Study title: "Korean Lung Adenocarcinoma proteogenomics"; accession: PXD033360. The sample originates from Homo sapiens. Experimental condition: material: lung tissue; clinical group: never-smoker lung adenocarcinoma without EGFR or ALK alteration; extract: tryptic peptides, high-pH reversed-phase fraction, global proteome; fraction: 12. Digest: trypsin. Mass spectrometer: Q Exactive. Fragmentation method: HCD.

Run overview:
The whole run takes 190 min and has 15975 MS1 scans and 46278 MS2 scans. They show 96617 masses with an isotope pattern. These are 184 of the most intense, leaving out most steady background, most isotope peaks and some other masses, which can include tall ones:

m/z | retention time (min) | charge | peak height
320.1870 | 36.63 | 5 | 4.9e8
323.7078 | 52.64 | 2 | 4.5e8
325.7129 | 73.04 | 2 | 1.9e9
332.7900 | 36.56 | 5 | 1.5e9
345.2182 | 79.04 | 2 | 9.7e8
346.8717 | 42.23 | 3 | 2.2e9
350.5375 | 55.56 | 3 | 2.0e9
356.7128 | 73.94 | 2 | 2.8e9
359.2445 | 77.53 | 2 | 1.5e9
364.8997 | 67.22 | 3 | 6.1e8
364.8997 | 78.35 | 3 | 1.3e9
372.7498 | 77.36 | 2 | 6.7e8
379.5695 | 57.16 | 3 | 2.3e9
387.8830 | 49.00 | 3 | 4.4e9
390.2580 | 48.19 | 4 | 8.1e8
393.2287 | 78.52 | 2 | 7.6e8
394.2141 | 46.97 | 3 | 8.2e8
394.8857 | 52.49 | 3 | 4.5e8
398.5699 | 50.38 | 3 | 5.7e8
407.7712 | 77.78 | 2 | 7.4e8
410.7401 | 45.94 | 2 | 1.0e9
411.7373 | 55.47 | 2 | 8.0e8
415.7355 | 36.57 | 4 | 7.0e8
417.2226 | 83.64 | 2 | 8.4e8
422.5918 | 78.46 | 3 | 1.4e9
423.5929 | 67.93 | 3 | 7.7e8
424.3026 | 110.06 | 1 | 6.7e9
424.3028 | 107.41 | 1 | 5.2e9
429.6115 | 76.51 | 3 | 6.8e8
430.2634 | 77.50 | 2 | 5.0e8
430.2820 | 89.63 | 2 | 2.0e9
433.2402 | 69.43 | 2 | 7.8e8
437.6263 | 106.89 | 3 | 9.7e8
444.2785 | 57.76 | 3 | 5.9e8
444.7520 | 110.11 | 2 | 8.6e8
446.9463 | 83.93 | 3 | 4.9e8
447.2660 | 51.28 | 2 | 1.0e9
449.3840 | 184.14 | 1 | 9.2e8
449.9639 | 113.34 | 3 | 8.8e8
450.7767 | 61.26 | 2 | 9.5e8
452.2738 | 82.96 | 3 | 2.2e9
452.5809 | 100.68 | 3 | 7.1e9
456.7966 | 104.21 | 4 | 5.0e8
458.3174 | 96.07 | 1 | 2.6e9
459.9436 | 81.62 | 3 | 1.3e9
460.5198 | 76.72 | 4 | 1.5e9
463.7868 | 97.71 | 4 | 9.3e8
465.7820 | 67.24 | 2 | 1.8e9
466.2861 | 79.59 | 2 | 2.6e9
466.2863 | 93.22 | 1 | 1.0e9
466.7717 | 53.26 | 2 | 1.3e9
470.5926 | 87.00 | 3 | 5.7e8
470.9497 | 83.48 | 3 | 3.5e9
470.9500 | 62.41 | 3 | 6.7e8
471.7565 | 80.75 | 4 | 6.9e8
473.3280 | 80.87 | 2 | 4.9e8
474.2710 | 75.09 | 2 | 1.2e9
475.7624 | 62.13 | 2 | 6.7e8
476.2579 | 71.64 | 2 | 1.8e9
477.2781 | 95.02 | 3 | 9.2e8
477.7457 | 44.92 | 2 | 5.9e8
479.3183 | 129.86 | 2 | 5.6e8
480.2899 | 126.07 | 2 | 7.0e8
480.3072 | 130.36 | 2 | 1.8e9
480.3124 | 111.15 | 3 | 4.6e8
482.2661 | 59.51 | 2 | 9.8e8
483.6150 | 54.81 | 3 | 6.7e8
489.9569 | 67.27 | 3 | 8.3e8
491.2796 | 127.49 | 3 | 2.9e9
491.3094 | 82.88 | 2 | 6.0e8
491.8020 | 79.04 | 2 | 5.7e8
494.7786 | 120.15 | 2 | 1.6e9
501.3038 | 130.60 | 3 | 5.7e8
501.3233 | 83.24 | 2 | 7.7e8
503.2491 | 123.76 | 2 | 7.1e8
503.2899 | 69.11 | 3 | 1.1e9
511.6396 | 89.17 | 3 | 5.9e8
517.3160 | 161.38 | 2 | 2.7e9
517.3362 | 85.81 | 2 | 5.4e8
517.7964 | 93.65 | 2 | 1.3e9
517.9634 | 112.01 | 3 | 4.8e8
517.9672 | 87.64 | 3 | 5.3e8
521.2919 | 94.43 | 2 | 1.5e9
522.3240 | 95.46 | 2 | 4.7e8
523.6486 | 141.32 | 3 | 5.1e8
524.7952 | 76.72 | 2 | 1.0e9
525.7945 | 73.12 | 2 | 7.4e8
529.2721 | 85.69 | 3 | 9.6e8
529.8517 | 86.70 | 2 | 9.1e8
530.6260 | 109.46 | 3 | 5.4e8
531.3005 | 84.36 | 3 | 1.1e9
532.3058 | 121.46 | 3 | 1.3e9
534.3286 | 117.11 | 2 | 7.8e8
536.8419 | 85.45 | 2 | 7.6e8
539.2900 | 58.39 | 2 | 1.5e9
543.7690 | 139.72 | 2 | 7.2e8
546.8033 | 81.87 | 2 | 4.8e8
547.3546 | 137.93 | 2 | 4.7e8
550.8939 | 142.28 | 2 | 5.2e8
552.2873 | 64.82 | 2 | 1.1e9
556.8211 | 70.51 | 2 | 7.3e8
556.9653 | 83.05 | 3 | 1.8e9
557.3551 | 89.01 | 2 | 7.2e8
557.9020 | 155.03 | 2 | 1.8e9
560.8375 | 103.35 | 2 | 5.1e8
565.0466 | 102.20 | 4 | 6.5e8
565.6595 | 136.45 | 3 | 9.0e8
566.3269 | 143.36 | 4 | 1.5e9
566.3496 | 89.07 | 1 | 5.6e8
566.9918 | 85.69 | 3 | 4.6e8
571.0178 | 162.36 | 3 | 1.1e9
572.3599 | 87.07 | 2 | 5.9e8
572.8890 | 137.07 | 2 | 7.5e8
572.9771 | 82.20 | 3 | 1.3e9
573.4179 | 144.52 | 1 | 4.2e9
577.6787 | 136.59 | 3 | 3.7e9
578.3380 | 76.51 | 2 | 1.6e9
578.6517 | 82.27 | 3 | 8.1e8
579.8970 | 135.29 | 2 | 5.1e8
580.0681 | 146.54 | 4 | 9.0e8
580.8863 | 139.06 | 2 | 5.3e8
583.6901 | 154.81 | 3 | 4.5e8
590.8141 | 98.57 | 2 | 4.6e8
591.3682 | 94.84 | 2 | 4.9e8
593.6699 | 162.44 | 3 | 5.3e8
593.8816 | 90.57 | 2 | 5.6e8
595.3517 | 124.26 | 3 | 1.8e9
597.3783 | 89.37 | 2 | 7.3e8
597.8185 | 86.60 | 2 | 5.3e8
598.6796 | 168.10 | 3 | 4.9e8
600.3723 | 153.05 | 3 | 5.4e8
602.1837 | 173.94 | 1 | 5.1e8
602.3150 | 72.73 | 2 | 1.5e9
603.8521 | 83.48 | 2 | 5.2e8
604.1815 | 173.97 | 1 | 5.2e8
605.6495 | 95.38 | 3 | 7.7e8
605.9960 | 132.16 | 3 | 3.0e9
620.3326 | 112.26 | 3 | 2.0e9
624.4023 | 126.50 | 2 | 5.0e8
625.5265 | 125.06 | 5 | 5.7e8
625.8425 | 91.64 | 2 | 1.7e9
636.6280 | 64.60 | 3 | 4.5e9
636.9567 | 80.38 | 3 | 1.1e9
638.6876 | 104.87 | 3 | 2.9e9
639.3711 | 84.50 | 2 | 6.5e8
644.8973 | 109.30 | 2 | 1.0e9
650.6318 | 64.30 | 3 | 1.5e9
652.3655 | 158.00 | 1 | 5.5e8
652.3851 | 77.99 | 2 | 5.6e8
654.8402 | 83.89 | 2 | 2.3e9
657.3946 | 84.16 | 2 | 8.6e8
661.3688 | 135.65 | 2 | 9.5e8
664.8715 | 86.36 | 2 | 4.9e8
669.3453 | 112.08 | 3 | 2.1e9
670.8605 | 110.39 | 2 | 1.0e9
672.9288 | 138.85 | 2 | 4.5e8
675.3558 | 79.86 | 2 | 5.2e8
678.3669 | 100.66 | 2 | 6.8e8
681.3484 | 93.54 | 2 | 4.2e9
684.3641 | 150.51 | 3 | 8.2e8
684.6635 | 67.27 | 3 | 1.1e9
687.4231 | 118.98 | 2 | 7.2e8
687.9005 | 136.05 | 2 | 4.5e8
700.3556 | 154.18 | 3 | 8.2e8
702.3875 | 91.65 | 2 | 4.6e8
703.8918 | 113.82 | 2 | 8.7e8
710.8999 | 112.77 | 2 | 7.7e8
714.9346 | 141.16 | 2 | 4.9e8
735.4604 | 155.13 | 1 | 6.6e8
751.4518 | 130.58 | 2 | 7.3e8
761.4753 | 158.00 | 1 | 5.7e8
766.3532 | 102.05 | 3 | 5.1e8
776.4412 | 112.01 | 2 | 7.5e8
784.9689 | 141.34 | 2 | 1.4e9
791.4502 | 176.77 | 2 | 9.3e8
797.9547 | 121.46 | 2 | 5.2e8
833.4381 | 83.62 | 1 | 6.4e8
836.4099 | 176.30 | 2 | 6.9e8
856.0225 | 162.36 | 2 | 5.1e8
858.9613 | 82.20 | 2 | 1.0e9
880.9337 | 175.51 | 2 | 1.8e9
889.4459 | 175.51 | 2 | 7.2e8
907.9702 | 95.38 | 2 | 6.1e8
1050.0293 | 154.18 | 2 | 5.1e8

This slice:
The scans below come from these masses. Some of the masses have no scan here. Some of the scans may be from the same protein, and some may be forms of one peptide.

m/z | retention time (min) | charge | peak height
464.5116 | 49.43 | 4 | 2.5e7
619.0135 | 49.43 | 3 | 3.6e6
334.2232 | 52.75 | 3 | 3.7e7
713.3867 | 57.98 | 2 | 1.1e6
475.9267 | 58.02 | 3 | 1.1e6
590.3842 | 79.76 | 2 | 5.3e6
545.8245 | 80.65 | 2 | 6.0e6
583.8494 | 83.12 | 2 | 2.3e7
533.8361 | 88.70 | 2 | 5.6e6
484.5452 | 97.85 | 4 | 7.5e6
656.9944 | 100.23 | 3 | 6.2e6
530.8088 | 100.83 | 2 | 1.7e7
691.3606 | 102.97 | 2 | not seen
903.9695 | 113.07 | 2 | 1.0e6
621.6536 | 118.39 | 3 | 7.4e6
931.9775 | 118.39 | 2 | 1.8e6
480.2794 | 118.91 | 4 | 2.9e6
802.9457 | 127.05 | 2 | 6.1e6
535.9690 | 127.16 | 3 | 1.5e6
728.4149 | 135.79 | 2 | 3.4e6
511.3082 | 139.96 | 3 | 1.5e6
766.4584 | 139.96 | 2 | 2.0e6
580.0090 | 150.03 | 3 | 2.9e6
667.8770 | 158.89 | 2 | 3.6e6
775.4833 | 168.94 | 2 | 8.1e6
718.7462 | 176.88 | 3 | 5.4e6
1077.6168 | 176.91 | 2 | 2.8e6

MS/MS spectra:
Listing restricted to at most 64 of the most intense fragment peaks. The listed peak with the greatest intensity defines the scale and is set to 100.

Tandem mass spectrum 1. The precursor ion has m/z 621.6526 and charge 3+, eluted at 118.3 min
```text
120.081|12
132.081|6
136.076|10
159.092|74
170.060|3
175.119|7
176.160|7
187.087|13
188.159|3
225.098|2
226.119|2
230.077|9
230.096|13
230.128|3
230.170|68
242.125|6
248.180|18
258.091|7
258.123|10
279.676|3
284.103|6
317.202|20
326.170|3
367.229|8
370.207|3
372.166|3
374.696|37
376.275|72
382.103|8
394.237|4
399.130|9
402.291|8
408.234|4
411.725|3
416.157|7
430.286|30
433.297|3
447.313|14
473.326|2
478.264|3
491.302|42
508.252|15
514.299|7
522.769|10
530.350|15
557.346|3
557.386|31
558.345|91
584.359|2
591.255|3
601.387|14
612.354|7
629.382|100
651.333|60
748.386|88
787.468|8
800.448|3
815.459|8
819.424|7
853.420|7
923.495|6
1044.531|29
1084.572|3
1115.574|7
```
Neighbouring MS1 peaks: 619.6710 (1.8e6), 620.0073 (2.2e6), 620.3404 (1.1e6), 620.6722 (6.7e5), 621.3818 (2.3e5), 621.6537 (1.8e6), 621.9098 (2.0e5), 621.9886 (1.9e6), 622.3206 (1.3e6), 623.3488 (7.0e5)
Marked peaks:
376.275,y1 +K(tmt)
491.302,y2 +D
651.333,y3 +C(cam)
326.170,y3++
748.386,y4 +P
374.696,y4++
819.424,y5 +A
317.202,b1 +(tmt)-S
430.286,b2 +L
558.345,b3 +Q
629.382,b4 +A
815.459,b5 +W
1044.531,b7 +ND
1115.574,b8 +A
612.354,b4-NH3
402.291,a2
530.350,a3
601.387,a4
787.468,a5
230.077,int ND
230.096,int PC(cam)-CO
230.128,int AW-CO
258.091,int PC(cam)
258.123,int AW
372.166,int AWN
416.157,int WND
159.092,immonium W
230.170,whole tag
Peptide candidates: {"(tmt)-SLQAWNDAPC(cam)DK(tmt)": 0.99}
From: C-type lectin domain family 4 member K (CD207, Q9UJ71)

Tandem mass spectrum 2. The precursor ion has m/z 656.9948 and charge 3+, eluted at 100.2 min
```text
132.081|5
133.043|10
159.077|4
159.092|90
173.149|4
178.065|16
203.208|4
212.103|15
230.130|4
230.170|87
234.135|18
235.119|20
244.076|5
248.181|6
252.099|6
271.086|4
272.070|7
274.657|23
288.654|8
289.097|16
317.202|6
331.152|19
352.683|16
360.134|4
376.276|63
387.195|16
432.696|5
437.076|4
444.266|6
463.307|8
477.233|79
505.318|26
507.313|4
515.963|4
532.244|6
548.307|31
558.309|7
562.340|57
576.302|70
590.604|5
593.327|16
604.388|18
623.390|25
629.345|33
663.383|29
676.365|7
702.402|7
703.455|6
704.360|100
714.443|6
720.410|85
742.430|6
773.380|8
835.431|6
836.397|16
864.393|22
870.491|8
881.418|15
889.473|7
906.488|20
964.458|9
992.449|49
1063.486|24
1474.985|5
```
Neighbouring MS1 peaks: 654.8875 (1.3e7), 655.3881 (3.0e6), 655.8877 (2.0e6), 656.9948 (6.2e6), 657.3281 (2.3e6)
Marked peaks:
376.276,y1 +K(tmt)
505.318,y2 +E
562.340,y3 +G
663.383,y4 +T
720.410,y5 +G
906.488,y6 +W
317.202,b1 +(tmt)-S
477.233,b2 +C(cam)
576.302,b3 +V
704.360,b4 +Q
864.393,b5 +C(cam)
992.449,b6 +Q
1063.486,b7 +A
702.402,y5-H2O
548.307,a3
676.365,a4
836.397,a5
964.458,a6
159.077,int GT
289.097,int QC(cam)
360.134,int C(cam)QA
133.043,immonium C(cam)
159.092,immonium W
230.170,whole tag
Peptide candidates: {"(tmt)-SC(cam)VQC(cam)QAWGTGEK(tmt)": 0.99}
From: Integrin beta-4 (ITGB4, P16144)

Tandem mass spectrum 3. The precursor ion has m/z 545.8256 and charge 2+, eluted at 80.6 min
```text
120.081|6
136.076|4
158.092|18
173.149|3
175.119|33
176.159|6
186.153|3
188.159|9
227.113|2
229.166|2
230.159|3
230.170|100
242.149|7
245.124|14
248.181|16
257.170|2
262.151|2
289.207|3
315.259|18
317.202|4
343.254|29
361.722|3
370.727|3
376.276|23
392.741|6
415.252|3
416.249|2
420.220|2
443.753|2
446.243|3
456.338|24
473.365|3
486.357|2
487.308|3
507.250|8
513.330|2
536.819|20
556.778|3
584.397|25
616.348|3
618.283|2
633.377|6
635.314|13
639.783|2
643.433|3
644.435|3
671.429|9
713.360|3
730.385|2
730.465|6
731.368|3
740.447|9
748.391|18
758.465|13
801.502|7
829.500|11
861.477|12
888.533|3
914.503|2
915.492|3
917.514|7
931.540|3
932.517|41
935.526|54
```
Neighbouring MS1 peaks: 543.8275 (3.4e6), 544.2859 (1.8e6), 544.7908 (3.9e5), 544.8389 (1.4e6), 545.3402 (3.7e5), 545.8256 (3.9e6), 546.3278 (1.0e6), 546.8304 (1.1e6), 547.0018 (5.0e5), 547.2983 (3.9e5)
Marked peaks:
175.119,y1 +R
262.151,y2 +S
420.220,y4 +SA
507.250,y5 +S
635.314,y6 +Q
748.391,y7 +L
343.254,b1 +(tmt)-L
456.338,b2 +L
584.397,b3 +Q
671.429,b4 +S
758.465,b5 +S
829.500,b6 +A
158.092,y1-NH3
245.124,y2-NH3
618.283,y6-NH3
730.385,y7-H2O
731.368,y7-NH3
740.447,b5-H2O
315.259,a1
643.433,a4
730.465,a5
801.502,a6
536.819,prec-H2O++
242.149,int LQ
230.170,whole tag
Peptide candidates: {"(tmt)-LLQSSASR": 0.99}
From: Proliferation-associated protein 2G4 (PA2G4, Q9UQ80)

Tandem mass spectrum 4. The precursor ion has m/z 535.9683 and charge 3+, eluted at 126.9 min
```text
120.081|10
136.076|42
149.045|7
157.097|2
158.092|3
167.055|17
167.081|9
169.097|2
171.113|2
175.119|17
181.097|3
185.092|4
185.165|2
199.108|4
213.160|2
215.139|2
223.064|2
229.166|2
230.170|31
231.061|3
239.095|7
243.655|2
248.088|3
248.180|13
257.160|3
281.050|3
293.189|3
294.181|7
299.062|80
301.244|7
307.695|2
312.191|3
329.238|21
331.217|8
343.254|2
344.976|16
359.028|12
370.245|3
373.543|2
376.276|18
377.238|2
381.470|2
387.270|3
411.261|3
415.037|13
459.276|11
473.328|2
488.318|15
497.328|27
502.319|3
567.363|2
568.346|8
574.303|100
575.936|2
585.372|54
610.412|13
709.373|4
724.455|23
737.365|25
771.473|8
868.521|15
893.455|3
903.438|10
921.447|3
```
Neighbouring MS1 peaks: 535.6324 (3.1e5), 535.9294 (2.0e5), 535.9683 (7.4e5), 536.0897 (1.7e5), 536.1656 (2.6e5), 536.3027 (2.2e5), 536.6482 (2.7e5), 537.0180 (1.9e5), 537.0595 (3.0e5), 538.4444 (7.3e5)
Marked peaks:
175.119,y1 +R
387.270,y3 +LV
488.318,y4 +T
585.372,y5 +P
293.189,y5++
771.473,y7 +SV
868.521,y8 +P
331.217,b1 +(tmt)-T
459.276,b2 +Q
574.303,b3 +D
737.365,b4 +Y
921.447,b6 +PS
158.092,y1-NH3
257.160,y2-NH3
370.245,y3-NH3
567.363,y5-H2O
568.346,y5-NH3
377.238,y7-H2O++
903.438,b6-H2O
709.373,a4
893.455,a6
157.097,int PS-CO
167.081,int PS-H2O
171.113,int PT-CO
181.097,int PT-H2O
185.092,int PS
185.165,int LV-CO
199.108,int PT
213.160,int LV
215.139,int TL
294.181,int PTL-H2O
312.191,int PTL
411.261,int VPTL
136.076,immonium Y
230.170,whole tag
Peptide candidates: {"(tmt)-TQDYPSVPTLVR isolated at M+1": 0.99}
From: Integrin beta-4 (ITGB4, P16144)

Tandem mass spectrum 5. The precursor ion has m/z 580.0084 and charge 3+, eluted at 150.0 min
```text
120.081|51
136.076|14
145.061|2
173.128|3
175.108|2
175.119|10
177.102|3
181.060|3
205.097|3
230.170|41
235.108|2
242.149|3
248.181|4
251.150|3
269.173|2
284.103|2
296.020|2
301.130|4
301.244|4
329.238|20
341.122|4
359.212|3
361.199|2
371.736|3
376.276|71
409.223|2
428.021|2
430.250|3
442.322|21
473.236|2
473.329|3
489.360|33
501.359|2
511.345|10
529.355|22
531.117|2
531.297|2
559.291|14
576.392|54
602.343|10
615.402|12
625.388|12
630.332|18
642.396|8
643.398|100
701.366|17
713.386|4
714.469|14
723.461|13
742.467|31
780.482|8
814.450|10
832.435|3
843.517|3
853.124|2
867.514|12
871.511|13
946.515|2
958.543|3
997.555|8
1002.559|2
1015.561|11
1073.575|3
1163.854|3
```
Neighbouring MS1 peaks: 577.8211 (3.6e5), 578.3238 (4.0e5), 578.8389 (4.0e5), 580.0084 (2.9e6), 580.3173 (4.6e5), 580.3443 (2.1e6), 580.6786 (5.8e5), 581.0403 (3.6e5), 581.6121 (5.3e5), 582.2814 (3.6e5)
Marked peaks:
376.276,y1 +K(tmt)
489.360,y2 +L
576.392,y3 +S
723.461,y4 +F
780.482,y5 +G
867.514,y6 +S
329.238,b1 +(tmt)-V
442.322,b2 +L
529.355,b3 +S
643.398,b4 +N
742.467,b5 +V
871.511,b6 +E
958.543,b7 +S
1015.561,b8 +G
511.345,b3-H2O
625.388,b4-H2O
997.555,b8-H2O
301.244,a1
501.359,a3
615.402,a4
714.469,a5
843.517,a6
145.061,int SG
177.102,int GF-CO
205.097,int GF
235.108,int FS
120.081,immonium F
230.170,whole tag
Peptide candidates: {"(tmt)-VLSNVESGFSLK(tmt)": 0.99}
From: Plasma kallikrein (KLKB1, P03952)

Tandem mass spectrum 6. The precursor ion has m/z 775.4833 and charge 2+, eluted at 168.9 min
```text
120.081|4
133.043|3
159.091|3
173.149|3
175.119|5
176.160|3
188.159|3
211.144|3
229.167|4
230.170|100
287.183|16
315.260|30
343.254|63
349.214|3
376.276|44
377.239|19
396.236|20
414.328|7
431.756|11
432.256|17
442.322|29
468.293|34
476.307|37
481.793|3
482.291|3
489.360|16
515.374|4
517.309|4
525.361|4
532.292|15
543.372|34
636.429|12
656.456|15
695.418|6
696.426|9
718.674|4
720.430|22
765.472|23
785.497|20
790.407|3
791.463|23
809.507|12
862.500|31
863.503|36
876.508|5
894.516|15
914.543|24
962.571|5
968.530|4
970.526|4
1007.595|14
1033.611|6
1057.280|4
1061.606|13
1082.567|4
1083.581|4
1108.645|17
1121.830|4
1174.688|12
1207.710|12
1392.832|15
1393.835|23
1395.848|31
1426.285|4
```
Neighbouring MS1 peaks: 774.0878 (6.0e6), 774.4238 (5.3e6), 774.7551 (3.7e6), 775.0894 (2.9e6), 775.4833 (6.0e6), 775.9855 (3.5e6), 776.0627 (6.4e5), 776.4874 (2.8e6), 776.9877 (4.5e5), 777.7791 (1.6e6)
Marked peaks:
376.276,y1 +K(tmt)
489.360,y2 +L
636.429,y3 +F
765.472,y4 +E
894.516,y5 +E
1007.595,y6 +L
1108.645,y7 +T
1207.710,y8 +V
343.254,b1 +(tmt)-L
442.322,b2 +V
543.372,b3 +T
656.456,b4 +L
785.497,b5 +E
914.543,b6 +E
1061.606,b7 +F
1174.688,b8 +L
876.508,y5-H2O
525.361,b3-H2O
315.260,a1
414.328,a2
515.374,a3
1033.611,a7
120.081,immonium F
230.170,whole tag
Peptide candidates: {"(tmt)-LVTLEEFLK(tmt)": 0.99}
From: Nucleobindin-2 (NUCB2, P80303)
Probably co-isolated: (tmt)-FVPFAAVAAANC(cam)INIPLM(ox)R/3 at m/z 774.09, with y1 175.119, b2 476.307, y4 532.292, b4 720.430, b5 791.463, b6 862.500

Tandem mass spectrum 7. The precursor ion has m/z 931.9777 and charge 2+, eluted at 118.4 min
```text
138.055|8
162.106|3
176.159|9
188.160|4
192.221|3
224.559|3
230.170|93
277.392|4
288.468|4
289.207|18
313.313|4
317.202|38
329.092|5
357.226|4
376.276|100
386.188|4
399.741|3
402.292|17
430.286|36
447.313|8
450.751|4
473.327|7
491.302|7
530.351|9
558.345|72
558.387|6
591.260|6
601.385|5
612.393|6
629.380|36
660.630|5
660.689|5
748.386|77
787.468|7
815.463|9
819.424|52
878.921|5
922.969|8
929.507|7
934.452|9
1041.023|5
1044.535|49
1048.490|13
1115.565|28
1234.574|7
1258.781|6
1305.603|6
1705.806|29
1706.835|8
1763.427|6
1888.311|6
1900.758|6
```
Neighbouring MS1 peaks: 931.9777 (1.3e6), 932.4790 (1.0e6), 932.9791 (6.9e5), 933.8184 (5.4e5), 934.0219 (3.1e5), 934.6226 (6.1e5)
The same neutral mass as scan 1, in a different charge state and at about the same time. Shared peaks include scan 1's b4, b5, b7, b8, y1, y2, y4 and y5.
Marked peaks:
376.276,y1 +K(tmt)
491.302,y2 +D
748.386,y4 +PC(cam)
819.424,y5 +A
934.452,y6 +D
1048.490,y7 +N
1234.574,y8 +W
1305.603,y9 +A
317.202,b1 +(tmt)-S
430.286,b2 +L
558.345,b3 +Q
629.380,b4 +A
815.463,b5 +W
929.507,b6 +N
1044.535,b7 +D
1115.565,b8 +A
289.207,a1
402.292,a2
530.351,a3
601.385,a4
787.468,a5
922.969,prec-H2O++
230.170,whole tag
Peptide candidates: {"(tmt)-SLQAWNDAPC(cam)DK(tmt)": 0.99}
From: C-type lectin domain family 4 member K (CD207, Q9UJ71)

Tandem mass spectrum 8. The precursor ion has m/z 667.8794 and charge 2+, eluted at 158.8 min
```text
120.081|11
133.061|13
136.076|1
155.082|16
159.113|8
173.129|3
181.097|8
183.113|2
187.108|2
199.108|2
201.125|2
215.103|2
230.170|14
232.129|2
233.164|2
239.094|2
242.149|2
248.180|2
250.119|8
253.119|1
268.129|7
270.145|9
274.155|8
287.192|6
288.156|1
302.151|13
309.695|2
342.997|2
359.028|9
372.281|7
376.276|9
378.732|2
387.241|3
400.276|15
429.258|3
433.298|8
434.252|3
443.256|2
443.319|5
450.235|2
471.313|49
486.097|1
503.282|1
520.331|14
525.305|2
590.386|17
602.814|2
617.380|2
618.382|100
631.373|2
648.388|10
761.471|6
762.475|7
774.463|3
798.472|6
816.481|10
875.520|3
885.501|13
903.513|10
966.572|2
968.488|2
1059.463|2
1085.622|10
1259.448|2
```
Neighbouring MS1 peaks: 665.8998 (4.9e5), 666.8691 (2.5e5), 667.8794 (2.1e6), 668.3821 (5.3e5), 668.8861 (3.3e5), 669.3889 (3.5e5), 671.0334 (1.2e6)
Marked peaks:
133.061,y1 +N
232.129,y2 +V
287.192,b1 +(tmt)-G
400.276,b2 +I
471.313,b3 +A
618.382,b4 +F
816.481,b6 +PT
903.513,b7 +S
215.103,y2-NH3
798.472,b6-H2O
885.501,b7-H2O
1085.622,b9-H2O
372.281,a2
443.319,a3
590.386,a4
875.520,a7
159.113,int SV-CO
173.129,int SI-CO
181.097,int PT-H2O
183.113,int SI-H2O
187.108,int SV
199.108,int PT
201.125,int SI
270.145,int SIS-H2O
288.156,int SIS
120.081,immonium F
230.170,whole tag
Peptide candidates: {"(tmt)-GIAFPTSISVN": 0.99}
From: Proliferation-associated protein 2G4 (PA2G4, Q9UQ80)

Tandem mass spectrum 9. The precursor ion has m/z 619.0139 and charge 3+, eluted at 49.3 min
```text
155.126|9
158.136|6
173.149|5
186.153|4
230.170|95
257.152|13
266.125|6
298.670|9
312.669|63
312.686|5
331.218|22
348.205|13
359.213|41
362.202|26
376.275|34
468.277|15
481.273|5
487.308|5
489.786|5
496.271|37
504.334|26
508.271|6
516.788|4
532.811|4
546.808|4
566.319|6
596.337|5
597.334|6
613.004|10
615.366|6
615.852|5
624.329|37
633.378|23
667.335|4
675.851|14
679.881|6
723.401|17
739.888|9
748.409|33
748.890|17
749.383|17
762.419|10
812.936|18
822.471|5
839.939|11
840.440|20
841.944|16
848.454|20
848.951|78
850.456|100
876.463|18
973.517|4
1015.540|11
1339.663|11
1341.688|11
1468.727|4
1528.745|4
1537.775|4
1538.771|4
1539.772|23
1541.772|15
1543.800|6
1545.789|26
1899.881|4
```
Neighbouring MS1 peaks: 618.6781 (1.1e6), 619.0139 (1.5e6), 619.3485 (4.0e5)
Marked peaks:
376.275,y1 +K(tmt)
504.334,y2 +Q
633.378,y3 +E
762.419,y4 +E
876.463,y5 +N
516.788,y6++ +R
566.319,y7++ +V
615.852,y8++ +V
679.881,y9++ +Q
748.409,y10++ +H
359.213,b1 +(tmt)-E
496.271,b2 +H
624.329,b3 +Q
312.669,b3++
723.401,b4 +V
362.202,b4++
822.471,b5 +V
489.786,b6++ +R
546.808,b7++ +N
675.851,b9++ +EE
739.888,b10++ +Q
487.308,y2-NH3
615.366,y3-H2O
1015.540,y6-NH3
508.271,y6-NH3++
481.273,b6-NH3++
667.335,b9-NH3++
331.218,a1
468.277,a2
596.337,a3
613.004,prec-NH3+++
266.125,int HQ
230.170,whole tag
Peptide candidates: {"(tmt)-EHQVVRNEEQK(tmt) isolated at M+1": 0.99}
From: Pinin (PNN, Q9H307)

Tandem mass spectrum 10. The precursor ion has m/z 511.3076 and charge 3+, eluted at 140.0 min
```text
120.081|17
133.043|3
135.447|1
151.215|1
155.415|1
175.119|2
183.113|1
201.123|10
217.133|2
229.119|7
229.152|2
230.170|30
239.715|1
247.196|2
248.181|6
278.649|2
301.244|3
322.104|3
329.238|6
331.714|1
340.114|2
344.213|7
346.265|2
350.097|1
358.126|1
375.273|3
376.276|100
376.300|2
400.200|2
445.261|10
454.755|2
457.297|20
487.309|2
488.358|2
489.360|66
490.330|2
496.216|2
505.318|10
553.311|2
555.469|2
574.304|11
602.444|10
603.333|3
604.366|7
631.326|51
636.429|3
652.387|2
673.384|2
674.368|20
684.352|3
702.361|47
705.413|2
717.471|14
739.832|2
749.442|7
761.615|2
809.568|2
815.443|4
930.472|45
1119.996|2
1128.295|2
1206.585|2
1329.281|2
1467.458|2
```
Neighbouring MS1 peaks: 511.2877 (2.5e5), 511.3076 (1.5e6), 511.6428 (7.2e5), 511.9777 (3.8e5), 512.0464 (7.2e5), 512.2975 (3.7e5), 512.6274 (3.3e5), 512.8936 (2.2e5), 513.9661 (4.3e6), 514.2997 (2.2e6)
Marked peaks:
376.276,y1 +K(tmt)
489.360,y2 +L
602.444,y3 +L
717.471,y4 +D
344.213,b1 +(tmt)-N
445.261,b2 +T
574.304,b3 +E
631.326,b4 +G
702.361,b5 +A
815.443,b6 +L
930.472,b7 +D
684.352,b5-H2O
603.333,a4
674.368,a5
201.123,int LD-CO
229.119,int LD
230.170,whole tag
Peptide candidates: {"(tmt)-NTEGALDLLK(tmt)": 0.99}
From: Transcription elongation factor A protein 3 (TCEA3, O75764)

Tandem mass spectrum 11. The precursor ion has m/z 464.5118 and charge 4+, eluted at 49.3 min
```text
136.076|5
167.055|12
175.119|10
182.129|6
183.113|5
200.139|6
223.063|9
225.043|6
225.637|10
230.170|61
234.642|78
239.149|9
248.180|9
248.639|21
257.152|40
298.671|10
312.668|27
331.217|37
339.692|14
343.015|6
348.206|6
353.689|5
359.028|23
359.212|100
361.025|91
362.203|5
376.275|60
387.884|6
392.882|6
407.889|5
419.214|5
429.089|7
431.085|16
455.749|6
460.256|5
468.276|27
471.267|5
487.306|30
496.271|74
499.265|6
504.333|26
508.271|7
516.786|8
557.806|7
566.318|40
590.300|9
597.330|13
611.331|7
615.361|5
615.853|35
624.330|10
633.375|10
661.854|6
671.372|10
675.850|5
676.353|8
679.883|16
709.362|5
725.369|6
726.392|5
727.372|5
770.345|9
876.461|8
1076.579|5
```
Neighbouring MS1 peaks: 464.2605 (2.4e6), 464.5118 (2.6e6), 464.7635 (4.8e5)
Marked peaks:
376.275,y1 +K(tmt)
504.333,y2 +Q
633.375,y3 +E
876.461,y5 +NE
516.786,y6++ +R
566.318,y7++ +V
615.853,y8++ +V
679.883,y9++ +Q
359.212,b1 +(tmt)-E
496.271,b2 +H
248.639,b2++
624.330,b3 +Q
312.668,b3++
362.203,b4++ +V
611.331,b8++
407.889,b8+++
675.850,b9++ +E
487.306,y2-NH3
615.361,y3-H2O
508.271,y6-NH3++
557.806,y7-NH3++
671.372,y9-NH3++
353.689,b4-NH3++
331.217,a1
468.276,a2
499.265,int VRNE
230.170,whole tag
676.353,b9++ M+1
Peptide candidates: {"(tmt)-EHQVVRNEEQK(tmt) isolated at M+1": 0.99}
From: Pinin (PNN, Q9H307)

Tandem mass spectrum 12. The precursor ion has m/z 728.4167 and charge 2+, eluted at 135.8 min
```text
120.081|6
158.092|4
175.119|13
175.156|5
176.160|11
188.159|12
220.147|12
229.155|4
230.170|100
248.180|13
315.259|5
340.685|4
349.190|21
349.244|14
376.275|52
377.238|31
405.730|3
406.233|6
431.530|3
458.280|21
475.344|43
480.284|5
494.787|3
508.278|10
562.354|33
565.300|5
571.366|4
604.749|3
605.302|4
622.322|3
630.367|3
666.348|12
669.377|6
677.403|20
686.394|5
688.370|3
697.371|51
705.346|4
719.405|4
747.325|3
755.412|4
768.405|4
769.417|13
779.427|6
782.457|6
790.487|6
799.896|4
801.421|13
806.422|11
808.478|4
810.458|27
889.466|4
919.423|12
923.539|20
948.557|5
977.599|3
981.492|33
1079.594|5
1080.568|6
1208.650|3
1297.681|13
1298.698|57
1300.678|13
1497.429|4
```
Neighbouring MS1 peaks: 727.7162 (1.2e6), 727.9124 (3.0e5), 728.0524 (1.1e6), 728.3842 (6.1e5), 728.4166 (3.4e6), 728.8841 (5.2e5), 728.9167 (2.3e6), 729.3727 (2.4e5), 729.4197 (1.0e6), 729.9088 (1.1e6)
Marked peaks:
376.275,y1 +K(tmt)
475.344,y2 +V
677.403,y4 +SD
790.487,y5 +I
948.557,y7 +GT
1079.594,y8 +M
377.238,b1 +(tmt)-F
508.278,b2 +M
565.300,b3 +G
666.348,b4 +T
779.427,b5 +I
981.492,b7 +SD
1080.568,b8 +V
349.244,a1
480.284,a2
719.405,prec-H2O++
120.081,immonium F
230.170,whole tag
Peptide candidates: {"(tmt)-FMGTISDVK(tmt)": 0.99}
From: C-type lectin domain family 4 member K (CD207, Q9UJ71)

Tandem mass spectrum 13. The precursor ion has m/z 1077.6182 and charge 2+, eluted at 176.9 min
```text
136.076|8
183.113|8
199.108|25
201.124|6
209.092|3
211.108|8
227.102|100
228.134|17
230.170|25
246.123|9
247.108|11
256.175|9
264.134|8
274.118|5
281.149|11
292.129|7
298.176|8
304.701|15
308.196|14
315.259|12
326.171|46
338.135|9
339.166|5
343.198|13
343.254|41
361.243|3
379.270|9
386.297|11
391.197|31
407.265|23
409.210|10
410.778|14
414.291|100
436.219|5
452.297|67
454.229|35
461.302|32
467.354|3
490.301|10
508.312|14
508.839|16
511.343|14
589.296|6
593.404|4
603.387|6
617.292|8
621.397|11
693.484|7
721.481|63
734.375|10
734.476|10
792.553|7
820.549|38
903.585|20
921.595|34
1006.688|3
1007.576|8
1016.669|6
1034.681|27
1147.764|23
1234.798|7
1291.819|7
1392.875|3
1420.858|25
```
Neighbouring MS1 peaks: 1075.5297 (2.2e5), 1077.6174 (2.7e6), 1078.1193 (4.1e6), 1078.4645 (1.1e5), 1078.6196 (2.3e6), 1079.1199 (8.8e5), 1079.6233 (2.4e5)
Marked peaks:
281.149,y2 +YV
409.210,y3 +Q
734.375,y6 +PEV
343.254,b1 +(tmt)-L
414.291,b2 +A
511.343,b3 +P
721.481,b5 +PL
820.549,b6 +V
921.595,b7 +T
1034.681,b8 +L
1147.764,b9 +L
1234.798,b10 +S
1291.819,b11 +G
1420.858,b12 +E
391.197,y3-H2O
903.585,b7-H2O
1016.669,b8-H2O
315.259,a1
386.297,a2
693.484,a5
792.553,a6
1006.688,a8
183.113,int VT-H2O
199.108,int EP-CO
201.124,int VT
209.092,int EP-H2O
227.102,int EP
228.134,int VQ
264.134,int QY-CO
292.129,int QY
308.196,int PPL
326.171,int PEV
407.265,int PPLV
454.229,int PEVQ
508.312,int PPLVT
617.292,int PEVQY
621.397,int PPLVTL
136.076,immonium Y
230.170,whole tag
Peptide candidates: {"(tmt)-LAPPLVTLLSGEPEVQYV": 0.99}
From: AP-2 complex subunit beta (AP2B1, P63010)

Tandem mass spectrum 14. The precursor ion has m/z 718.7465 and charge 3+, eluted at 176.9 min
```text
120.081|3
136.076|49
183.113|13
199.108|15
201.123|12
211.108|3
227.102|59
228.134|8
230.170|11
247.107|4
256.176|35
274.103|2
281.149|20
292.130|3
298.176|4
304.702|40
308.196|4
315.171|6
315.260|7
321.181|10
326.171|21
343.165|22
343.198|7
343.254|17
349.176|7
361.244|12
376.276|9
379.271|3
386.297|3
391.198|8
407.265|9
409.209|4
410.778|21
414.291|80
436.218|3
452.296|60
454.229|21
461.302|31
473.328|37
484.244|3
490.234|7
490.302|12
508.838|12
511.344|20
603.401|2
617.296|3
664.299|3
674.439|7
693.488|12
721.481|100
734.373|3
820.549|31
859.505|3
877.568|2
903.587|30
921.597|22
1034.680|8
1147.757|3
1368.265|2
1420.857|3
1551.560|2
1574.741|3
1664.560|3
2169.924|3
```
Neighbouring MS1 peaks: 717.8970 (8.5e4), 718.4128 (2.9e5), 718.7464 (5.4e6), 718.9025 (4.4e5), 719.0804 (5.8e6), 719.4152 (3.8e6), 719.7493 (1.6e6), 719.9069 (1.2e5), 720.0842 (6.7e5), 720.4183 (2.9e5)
The same neutral mass as scan 13, at another charge and at about the same time. The peaks in common include that scan's b6, b7, b8, b9, b12, y2, y3 and y6.
Marked peaks:
281.149,y2 +YV
409.209,y3 +Q
734.373,y6 +PEV
343.254,b1 +(tmt)-L
414.291,b2 +A
511.344,b3 +P
721.481,b5 +PL
820.549,b6 +V
921.597,b7 +T
1034.680,b8 +L
1147.757,b9 +L
1420.857,b12 +SGE
391.198,y3-H2O
903.587,b7-H2O
315.260,a1
386.297,a2
693.488,a5
183.113,int VT-H2O
199.108,int EP-CO
201.123,int VT
227.102,int EP
228.134,int VQ
274.103,int SGE
292.130,int QY
308.196,int PPL
326.171,int PEV
407.265,int PPLV
454.229,int PEVQ
617.296,int PEVQY
136.076,immonium Y
230.170,whole tag
Peptide candidates: {"(tmt)-LAPPLVTLLSGEPEVQYV": 0.99}
From: AP-2 complex subunit beta (AP2B1, P63010)

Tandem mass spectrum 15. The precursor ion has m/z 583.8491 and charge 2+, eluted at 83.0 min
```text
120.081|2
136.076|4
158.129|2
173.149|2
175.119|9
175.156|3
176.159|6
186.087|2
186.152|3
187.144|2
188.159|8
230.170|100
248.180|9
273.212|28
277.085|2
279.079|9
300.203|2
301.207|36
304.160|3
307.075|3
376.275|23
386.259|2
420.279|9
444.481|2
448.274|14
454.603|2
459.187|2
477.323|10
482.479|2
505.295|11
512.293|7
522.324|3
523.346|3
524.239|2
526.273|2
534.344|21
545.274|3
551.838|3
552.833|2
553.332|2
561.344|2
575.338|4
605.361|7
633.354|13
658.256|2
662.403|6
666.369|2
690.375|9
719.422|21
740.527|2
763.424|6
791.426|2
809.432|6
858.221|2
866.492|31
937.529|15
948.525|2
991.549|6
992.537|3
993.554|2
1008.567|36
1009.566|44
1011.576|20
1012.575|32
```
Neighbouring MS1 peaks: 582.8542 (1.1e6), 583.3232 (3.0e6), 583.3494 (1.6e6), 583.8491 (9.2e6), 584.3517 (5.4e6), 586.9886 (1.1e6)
Marked peaks:
376.275,y1 +K(tmt)
477.323,y2 +T
719.422,y5 +AGN
866.492,y6 +F
301.207,b1 +(tmt)-A
448.274,b2 +F
690.375,b5 +AGN
791.426,b6 +T
273.212,a1
420.279,a2
763.424,a6
575.338,prec-NH3++
120.081,immonium F
230.170,whole tag
Peptide candidates: {"(tmt)-AFAGNTK(tmt)": 0.50, "(tmt)-AFANGTK(tmt)": 0.15, "(tmt)-AFGANTK(tmt)": 0.15}
The order of two neighbouring residues is in doubt.
From: Ephrin type-A receptor 6 (EPHA6, Q9UF33), if the peptide is right

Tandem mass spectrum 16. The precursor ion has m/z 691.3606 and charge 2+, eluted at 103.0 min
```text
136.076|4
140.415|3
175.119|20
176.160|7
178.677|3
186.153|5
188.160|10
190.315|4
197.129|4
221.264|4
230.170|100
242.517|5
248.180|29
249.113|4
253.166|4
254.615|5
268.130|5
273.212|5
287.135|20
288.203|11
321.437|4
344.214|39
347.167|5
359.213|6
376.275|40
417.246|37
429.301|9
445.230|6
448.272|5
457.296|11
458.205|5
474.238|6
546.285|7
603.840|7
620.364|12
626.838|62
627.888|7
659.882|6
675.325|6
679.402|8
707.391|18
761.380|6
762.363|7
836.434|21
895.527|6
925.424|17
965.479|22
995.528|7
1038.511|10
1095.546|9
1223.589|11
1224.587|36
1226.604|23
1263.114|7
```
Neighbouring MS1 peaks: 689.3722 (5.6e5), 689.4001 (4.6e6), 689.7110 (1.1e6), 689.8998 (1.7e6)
Marked peaks:
417.246,y3 +LRE
546.285,y4 +E
675.325,y5 +E
762.363,y6 +S
925.424,y7 +Y
1038.511,y8 +I
344.214,b1 +(tmt)-N
457.296,b2 +I
620.364,b3 +Y
707.391,b4 +S
836.434,b5 +E
965.479,b6 +E
287.135,y2-NH3
429.301,a2
679.402,a4
136.076,immonium Y
230.170,whole tag
Peptide candidates: {"(tmt)-NIYSEELRE": 0.99}
From: Prelamin-A/C (LMNA, P02545)

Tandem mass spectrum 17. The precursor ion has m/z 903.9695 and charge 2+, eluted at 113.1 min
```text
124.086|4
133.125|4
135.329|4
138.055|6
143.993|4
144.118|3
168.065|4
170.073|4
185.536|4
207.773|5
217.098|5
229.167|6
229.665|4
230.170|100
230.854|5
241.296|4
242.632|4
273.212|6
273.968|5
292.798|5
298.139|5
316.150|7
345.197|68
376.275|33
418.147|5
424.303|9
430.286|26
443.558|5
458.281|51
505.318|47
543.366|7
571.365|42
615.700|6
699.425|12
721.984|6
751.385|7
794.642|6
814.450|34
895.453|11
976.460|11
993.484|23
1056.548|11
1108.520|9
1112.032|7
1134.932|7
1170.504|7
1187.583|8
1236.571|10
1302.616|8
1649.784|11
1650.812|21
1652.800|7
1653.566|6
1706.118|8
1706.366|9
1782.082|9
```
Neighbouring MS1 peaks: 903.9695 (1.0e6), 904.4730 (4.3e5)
Marked peaks:
376.275,y1 +K(tmt)
505.318,y2 +E
751.385,y4 +MD
993.484,y6 +QN
1108.520,y7 +D
1236.571,y8 +Q
345.197,b1 +(tmt)-D
458.281,b2 +L
571.365,b3 +I
699.425,b4 +Q
814.450,b5 +D
1056.548,b7 +QN
1187.583,b8 +M
1302.616,b9 +D
976.460,y6-NH3
430.286,a2
543.366,a3
895.453,prec-NH3++
230.170,whole tag
Peptide candidates: {"(tmt)-DLIQDQNMDEK(tmt)": 0.99}
From: Pinin (PNN, Q9H307)

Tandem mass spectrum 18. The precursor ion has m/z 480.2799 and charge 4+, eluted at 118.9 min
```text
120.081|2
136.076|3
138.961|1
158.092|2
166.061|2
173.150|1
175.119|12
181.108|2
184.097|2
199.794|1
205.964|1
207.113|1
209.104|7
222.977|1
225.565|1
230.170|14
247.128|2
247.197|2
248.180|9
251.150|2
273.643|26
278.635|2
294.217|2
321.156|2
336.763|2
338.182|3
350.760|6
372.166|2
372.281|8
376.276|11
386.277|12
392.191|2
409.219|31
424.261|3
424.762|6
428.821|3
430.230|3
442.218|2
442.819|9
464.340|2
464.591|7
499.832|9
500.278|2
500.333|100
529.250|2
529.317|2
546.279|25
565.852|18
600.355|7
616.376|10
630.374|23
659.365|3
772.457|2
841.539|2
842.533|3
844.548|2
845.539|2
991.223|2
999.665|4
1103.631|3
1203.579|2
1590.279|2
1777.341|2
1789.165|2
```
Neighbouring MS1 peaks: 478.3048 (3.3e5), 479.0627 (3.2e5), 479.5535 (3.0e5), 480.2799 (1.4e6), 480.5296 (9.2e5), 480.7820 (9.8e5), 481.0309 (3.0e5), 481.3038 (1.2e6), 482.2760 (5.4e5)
Marked peaks:
175.119,y1 +R
338.182,y2 +Y
409.219,y3 +A
546.279,y4 +H
273.643,y4++
659.365,y5 +I
294.217,b1++ +(tmt)-K(tmt)
350.760,b2++ +L
386.277,b3++ +A
442.819,b4++ +L
999.665,b5 +D
500.333,b5++
565.852,b6++ +M
630.374,b7++ +E
158.092,y1-NH3
321.156,y2-NH3
392.191,y3-NH3
529.250,y4-NH3
181.108,int HA-CO
209.104,int HA
251.150,int IH
372.166,int HAY
136.076,immonium Y
230.170,whole tag
Peptide candidates: {"(tmt)-K(tmt)LALDMEIHAYR": 0.99}
From: Prelamin-A/C (LMNA, P02545)

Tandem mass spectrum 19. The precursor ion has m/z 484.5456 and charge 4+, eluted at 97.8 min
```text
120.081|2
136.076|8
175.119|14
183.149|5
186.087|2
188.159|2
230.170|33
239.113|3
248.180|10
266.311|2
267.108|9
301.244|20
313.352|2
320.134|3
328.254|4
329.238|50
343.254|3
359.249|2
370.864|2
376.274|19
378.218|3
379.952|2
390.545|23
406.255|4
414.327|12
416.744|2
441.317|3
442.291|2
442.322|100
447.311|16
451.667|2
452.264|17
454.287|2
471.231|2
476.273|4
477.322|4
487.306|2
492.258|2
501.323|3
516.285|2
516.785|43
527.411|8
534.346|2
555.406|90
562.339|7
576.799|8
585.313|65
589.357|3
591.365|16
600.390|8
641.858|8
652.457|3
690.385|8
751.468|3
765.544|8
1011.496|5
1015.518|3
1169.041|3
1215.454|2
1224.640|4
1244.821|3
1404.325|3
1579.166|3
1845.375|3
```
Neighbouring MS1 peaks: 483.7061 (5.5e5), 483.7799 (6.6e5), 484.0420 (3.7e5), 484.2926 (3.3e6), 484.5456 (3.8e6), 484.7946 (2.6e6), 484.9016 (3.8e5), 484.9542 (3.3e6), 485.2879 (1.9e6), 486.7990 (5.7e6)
Marked peaks:
376.274,y1 +K(tmt)
447.311,y2 +A
562.339,y3 +D
416.744,y5++ +NR
452.264,y6++ +A
516.785,y7++ +E
585.313,y8++ +H
390.545,y8+++
641.858,y9++ +I
690.385,y10++ +P
329.238,b1 +(tmt)-V
442.322,b2 +L
555.406,b3 +I
652.457,b4 +P
765.544,b5 +I
359.249,y1-NH3
576.799,y8-NH3++
301.244,a1
414.327,a2
527.411,a3
186.087,int AN
239.113,int HE-CO
267.108,int HE
471.231,int EANR
230.170,whole tag
Peptide candidates: {"(tmt)-VLIPIHEANRDAK(tmt) isolated at M+1": 0.99}
From: Dedicator of cytokinesis protein 7 (DOCK7, Q96N67)

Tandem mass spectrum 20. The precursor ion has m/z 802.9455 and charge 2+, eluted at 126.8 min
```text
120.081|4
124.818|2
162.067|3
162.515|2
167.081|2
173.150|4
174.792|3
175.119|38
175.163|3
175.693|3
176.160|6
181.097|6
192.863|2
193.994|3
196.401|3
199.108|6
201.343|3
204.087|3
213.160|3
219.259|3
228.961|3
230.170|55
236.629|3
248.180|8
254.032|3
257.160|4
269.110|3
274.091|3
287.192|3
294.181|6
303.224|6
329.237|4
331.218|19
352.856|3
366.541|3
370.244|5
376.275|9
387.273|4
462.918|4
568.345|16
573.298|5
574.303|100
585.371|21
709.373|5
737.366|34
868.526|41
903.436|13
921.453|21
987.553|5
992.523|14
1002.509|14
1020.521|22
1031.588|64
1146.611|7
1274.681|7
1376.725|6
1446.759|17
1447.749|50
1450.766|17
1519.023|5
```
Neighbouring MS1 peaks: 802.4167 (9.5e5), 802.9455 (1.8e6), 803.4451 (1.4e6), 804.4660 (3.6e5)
Marked peaks:
175.119,y1 +R
387.273,y3 +LV
585.371,y5 +PT
868.526,y8 +PSV
1031.588,y9 +Y
1146.611,y10 +D
1274.681,y11 +Q
331.218,b1 +(tmt)-T
574.303,b3 +QD
737.366,b4 +Y
921.453,b6 +PS
1020.521,b7 +V
257.160,y2-NH3
370.244,y3-NH3
568.345,y5-NH3
903.436,b6-H2O
1002.509,b7-H2O
303.224,a1
709.373,a4
992.523,a7
181.097,int PT-H2O
199.108,int PT
213.160,int LV
230.170,whole tag
Peptide candidates: {"(tmt)-TQDYPSVPTLVR": 0.99}
From: Integrin beta-4 (ITGB4, P16144)

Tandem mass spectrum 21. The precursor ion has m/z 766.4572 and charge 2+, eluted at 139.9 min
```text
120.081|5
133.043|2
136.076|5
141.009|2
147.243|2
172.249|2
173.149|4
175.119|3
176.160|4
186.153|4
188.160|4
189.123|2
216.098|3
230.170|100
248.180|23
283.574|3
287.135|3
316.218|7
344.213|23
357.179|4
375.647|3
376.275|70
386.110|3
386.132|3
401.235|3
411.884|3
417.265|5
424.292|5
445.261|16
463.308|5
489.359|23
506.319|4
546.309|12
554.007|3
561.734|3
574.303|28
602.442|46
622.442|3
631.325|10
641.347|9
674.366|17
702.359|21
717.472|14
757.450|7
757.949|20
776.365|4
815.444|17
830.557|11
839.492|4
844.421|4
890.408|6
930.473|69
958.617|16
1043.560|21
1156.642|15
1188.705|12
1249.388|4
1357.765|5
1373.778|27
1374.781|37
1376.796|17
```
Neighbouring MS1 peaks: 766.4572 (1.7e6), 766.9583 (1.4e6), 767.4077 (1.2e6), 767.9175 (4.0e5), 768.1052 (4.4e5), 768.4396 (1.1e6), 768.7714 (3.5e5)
Same neutral mass as scan 10, at another charge and at about the same time. Recurring here: scan 10's b4, b5, b6, b7, y1, y2, y3 and y4.
Marked peaks:
376.275,y1 +K(tmt)
489.359,y2 +L
602.442,y3 +L
717.472,y4 +D
830.557,y5 +L
958.617,y7 +GA
1188.705,y9 +TE
344.213,b1 +(tmt)-N
445.261,b2 +T
574.303,b3 +E
631.325,b4 +G
702.359,b5 +A
815.444,b6 +L
930.473,b7 +D
1043.560,b8 +L
1156.642,b9 +L
316.218,a1
417.265,a2
546.309,a3
674.366,a5
757.450,prec-H2O++
757.949,prec-NH3++
357.179,int GALD
230.170,whole tag
Peptide candidates: {"(tmt)-NTEGALDLLK(tmt)": 0.99}
From: Transcription elongation factor A protein 3 (TCEA3, O75764)

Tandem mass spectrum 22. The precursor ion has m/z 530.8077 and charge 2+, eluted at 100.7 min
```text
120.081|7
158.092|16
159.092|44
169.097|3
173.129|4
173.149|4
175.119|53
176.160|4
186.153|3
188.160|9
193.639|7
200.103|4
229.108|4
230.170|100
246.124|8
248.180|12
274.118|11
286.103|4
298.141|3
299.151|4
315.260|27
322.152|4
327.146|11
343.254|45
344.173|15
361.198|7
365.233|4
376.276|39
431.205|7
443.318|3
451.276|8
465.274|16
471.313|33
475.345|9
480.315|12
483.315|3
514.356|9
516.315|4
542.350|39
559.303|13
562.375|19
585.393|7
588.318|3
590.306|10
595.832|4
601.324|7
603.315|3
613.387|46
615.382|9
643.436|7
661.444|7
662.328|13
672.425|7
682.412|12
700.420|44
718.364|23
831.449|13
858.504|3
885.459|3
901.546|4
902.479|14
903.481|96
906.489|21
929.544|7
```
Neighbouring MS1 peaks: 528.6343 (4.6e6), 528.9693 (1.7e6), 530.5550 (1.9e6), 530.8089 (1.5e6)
Marked peaks:
175.119,y1 +R
361.198,y2 +W
590.306,y5 +AAS
718.364,y6 +Q
343.254,b1 +(tmt)-L
471.313,b2 +Q
542.350,b3 +A
613.387,b4 +A
700.420,b5 +S
158.092,y1-NH3
344.173,y2-NH3
431.205,y3-NH3
682.412,b5-H2O
315.260,a1
443.318,a2
514.356,a3
585.393,a4
672.425,a5
200.103,int QA
246.124,int SW-CO
274.118,int SW
159.092,immonium W
230.170,whole tag
Peptide candidates: {"(tmt)-LQAASWR": 0.99}
From: Starch-binding domain-containing protein 1 (STBD1, O95210)

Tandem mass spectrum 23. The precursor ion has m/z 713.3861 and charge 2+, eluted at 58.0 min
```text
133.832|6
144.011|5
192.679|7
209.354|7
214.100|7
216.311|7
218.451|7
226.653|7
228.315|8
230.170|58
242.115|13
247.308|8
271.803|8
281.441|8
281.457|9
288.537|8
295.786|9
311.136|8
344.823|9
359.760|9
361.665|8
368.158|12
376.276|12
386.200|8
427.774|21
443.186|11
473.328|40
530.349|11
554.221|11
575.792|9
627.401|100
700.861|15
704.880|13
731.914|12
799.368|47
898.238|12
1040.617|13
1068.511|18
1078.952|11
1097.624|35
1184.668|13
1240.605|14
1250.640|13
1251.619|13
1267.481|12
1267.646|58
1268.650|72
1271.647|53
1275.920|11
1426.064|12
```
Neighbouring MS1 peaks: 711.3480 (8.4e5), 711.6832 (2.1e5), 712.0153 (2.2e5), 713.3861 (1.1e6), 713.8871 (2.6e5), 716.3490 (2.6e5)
Marked peaks:
376.276,y1 +K(tmt)
473.328,y2 +P
530.349,y3 +G
627.401,y4 +P
427.774,y6++ +AR
1097.624,y9 +GGE
1184.668,y10 +S
242.115,b2 +(ac)-AQ
443.186,b5 +SGG
799.368,b8 +EAR
311.136,b3-H2O
368.158,b4-H2O
554.221,b6-H2O
704.880,prec-NH3++
230.170,whole tag
Peptide candidates: {"(ac)-AQSGGEARPGPK(tmt)": 0.99}
From: La-related protein 6 (LARP6, Q9BRS8)

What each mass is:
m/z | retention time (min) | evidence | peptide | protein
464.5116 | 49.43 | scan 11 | (tmt)-EHQVVRNEEQK(tmt) isolated at M+1 | PNN
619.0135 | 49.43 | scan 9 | (tmt)-EHQVVRNEEQK(tmt) isolated at M+1 | PNN
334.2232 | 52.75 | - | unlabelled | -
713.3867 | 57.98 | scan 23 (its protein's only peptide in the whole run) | (ac)-AQSGGEARPGPK(tmt) | LARP6 (rests on one peptide)
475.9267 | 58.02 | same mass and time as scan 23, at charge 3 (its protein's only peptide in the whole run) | (ac)-AQSGGEARPGPK(tmt) | LARP6 (rests on one peptide)
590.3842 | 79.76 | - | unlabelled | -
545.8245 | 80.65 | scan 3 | (tmt)-LLQSSASR | PA2G4
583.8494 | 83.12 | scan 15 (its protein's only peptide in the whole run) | (tmt)-AFAGNTK(tmt) (uncertain) | EPHA6, if the peptide is right (rests on one peptide)
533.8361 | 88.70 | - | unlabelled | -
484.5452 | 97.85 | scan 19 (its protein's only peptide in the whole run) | (tmt)-VLIPIHEANRDAK(tmt) isolated at M+1 | DOCK7 (rests on one peptide)
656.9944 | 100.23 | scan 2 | (tmt)-SC(cam)VQC(cam)QAWGTGEK(tmt) | ITGB4
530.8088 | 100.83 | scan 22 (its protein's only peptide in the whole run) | (tmt)-LQAASWR | STBD1 (rests on one peptide)
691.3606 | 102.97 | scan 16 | (tmt)-NIYSEELRE | LMNA
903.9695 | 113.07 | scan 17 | (tmt)-DLIQDQNMDEK(tmt) | PNN
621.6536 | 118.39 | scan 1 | (tmt)-SLQAWNDAPC(cam)DK(tmt) | CD207
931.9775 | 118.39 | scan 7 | (tmt)-SLQAWNDAPC(cam)DK(tmt) | CD207
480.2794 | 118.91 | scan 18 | (tmt)-K(tmt)LALDMEIHAYR | LMNA
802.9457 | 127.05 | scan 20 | (tmt)-TQDYPSVPTLVR | ITGB4
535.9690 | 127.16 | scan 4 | (tmt)-TQDYPSVPTLVR isolated at M+1 | ITGB4
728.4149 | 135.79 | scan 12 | (tmt)-FMGTISDVK(tmt) | CD207
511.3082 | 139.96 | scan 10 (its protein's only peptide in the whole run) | (tmt)-NTEGALDLLK(tmt) | TCEA3 (rests on one peptide)
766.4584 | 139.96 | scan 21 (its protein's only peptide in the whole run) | (tmt)-NTEGALDLLK(tmt) | TCEA3 (rests on one peptide)
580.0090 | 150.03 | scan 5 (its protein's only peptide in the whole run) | (tmt)-VLSNVESGFSLK(tmt) | KLKB1 (rests on one peptide)
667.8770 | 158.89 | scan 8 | (tmt)-GIAFPTSISVN | PA2G4
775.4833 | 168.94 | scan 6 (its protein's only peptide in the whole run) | (tmt)-LVTLEEFLK(tmt) | NUCB2 (rests on one peptide)
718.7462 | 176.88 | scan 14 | (tmt)-LAPPLVTLLSGEPEVQYV | AP2B1
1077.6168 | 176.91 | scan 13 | (tmt)-LAPPLVTLLSGEPEVQYV | AP2B1

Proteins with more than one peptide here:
- Scans 1, 7 and 12: 2 peptides of C-type lectin domain family 4 member K (CD207, Q9UJ71). These scans cover residues 67-75 and 302-313 of its 328 residues.
- Scans 2, 4 and 20: 2 peptides of Integrin beta-4 (ITGB4, P16144). These scans cover residues 301-312 and 631-643 of its 1822 residues.
- Scans 3 and 8: 2 peptides of Proliferation-associated protein 2G4 (PA2G4, Q9UQ80). These scans cover residues 73-83 and 357-364 of its 394 residues.
- Scans 9, 11 and 17: 2 peptides of Pinin (PNN, Q9H307). These scans cover residues 127-137 and 294-304 of its 717 residues.
- Scans 16 and 18: 2 peptides of Prelamin-A/C (LMNA, P02545). These scans cover residues 209-217 and 366-377 of its 664 residues.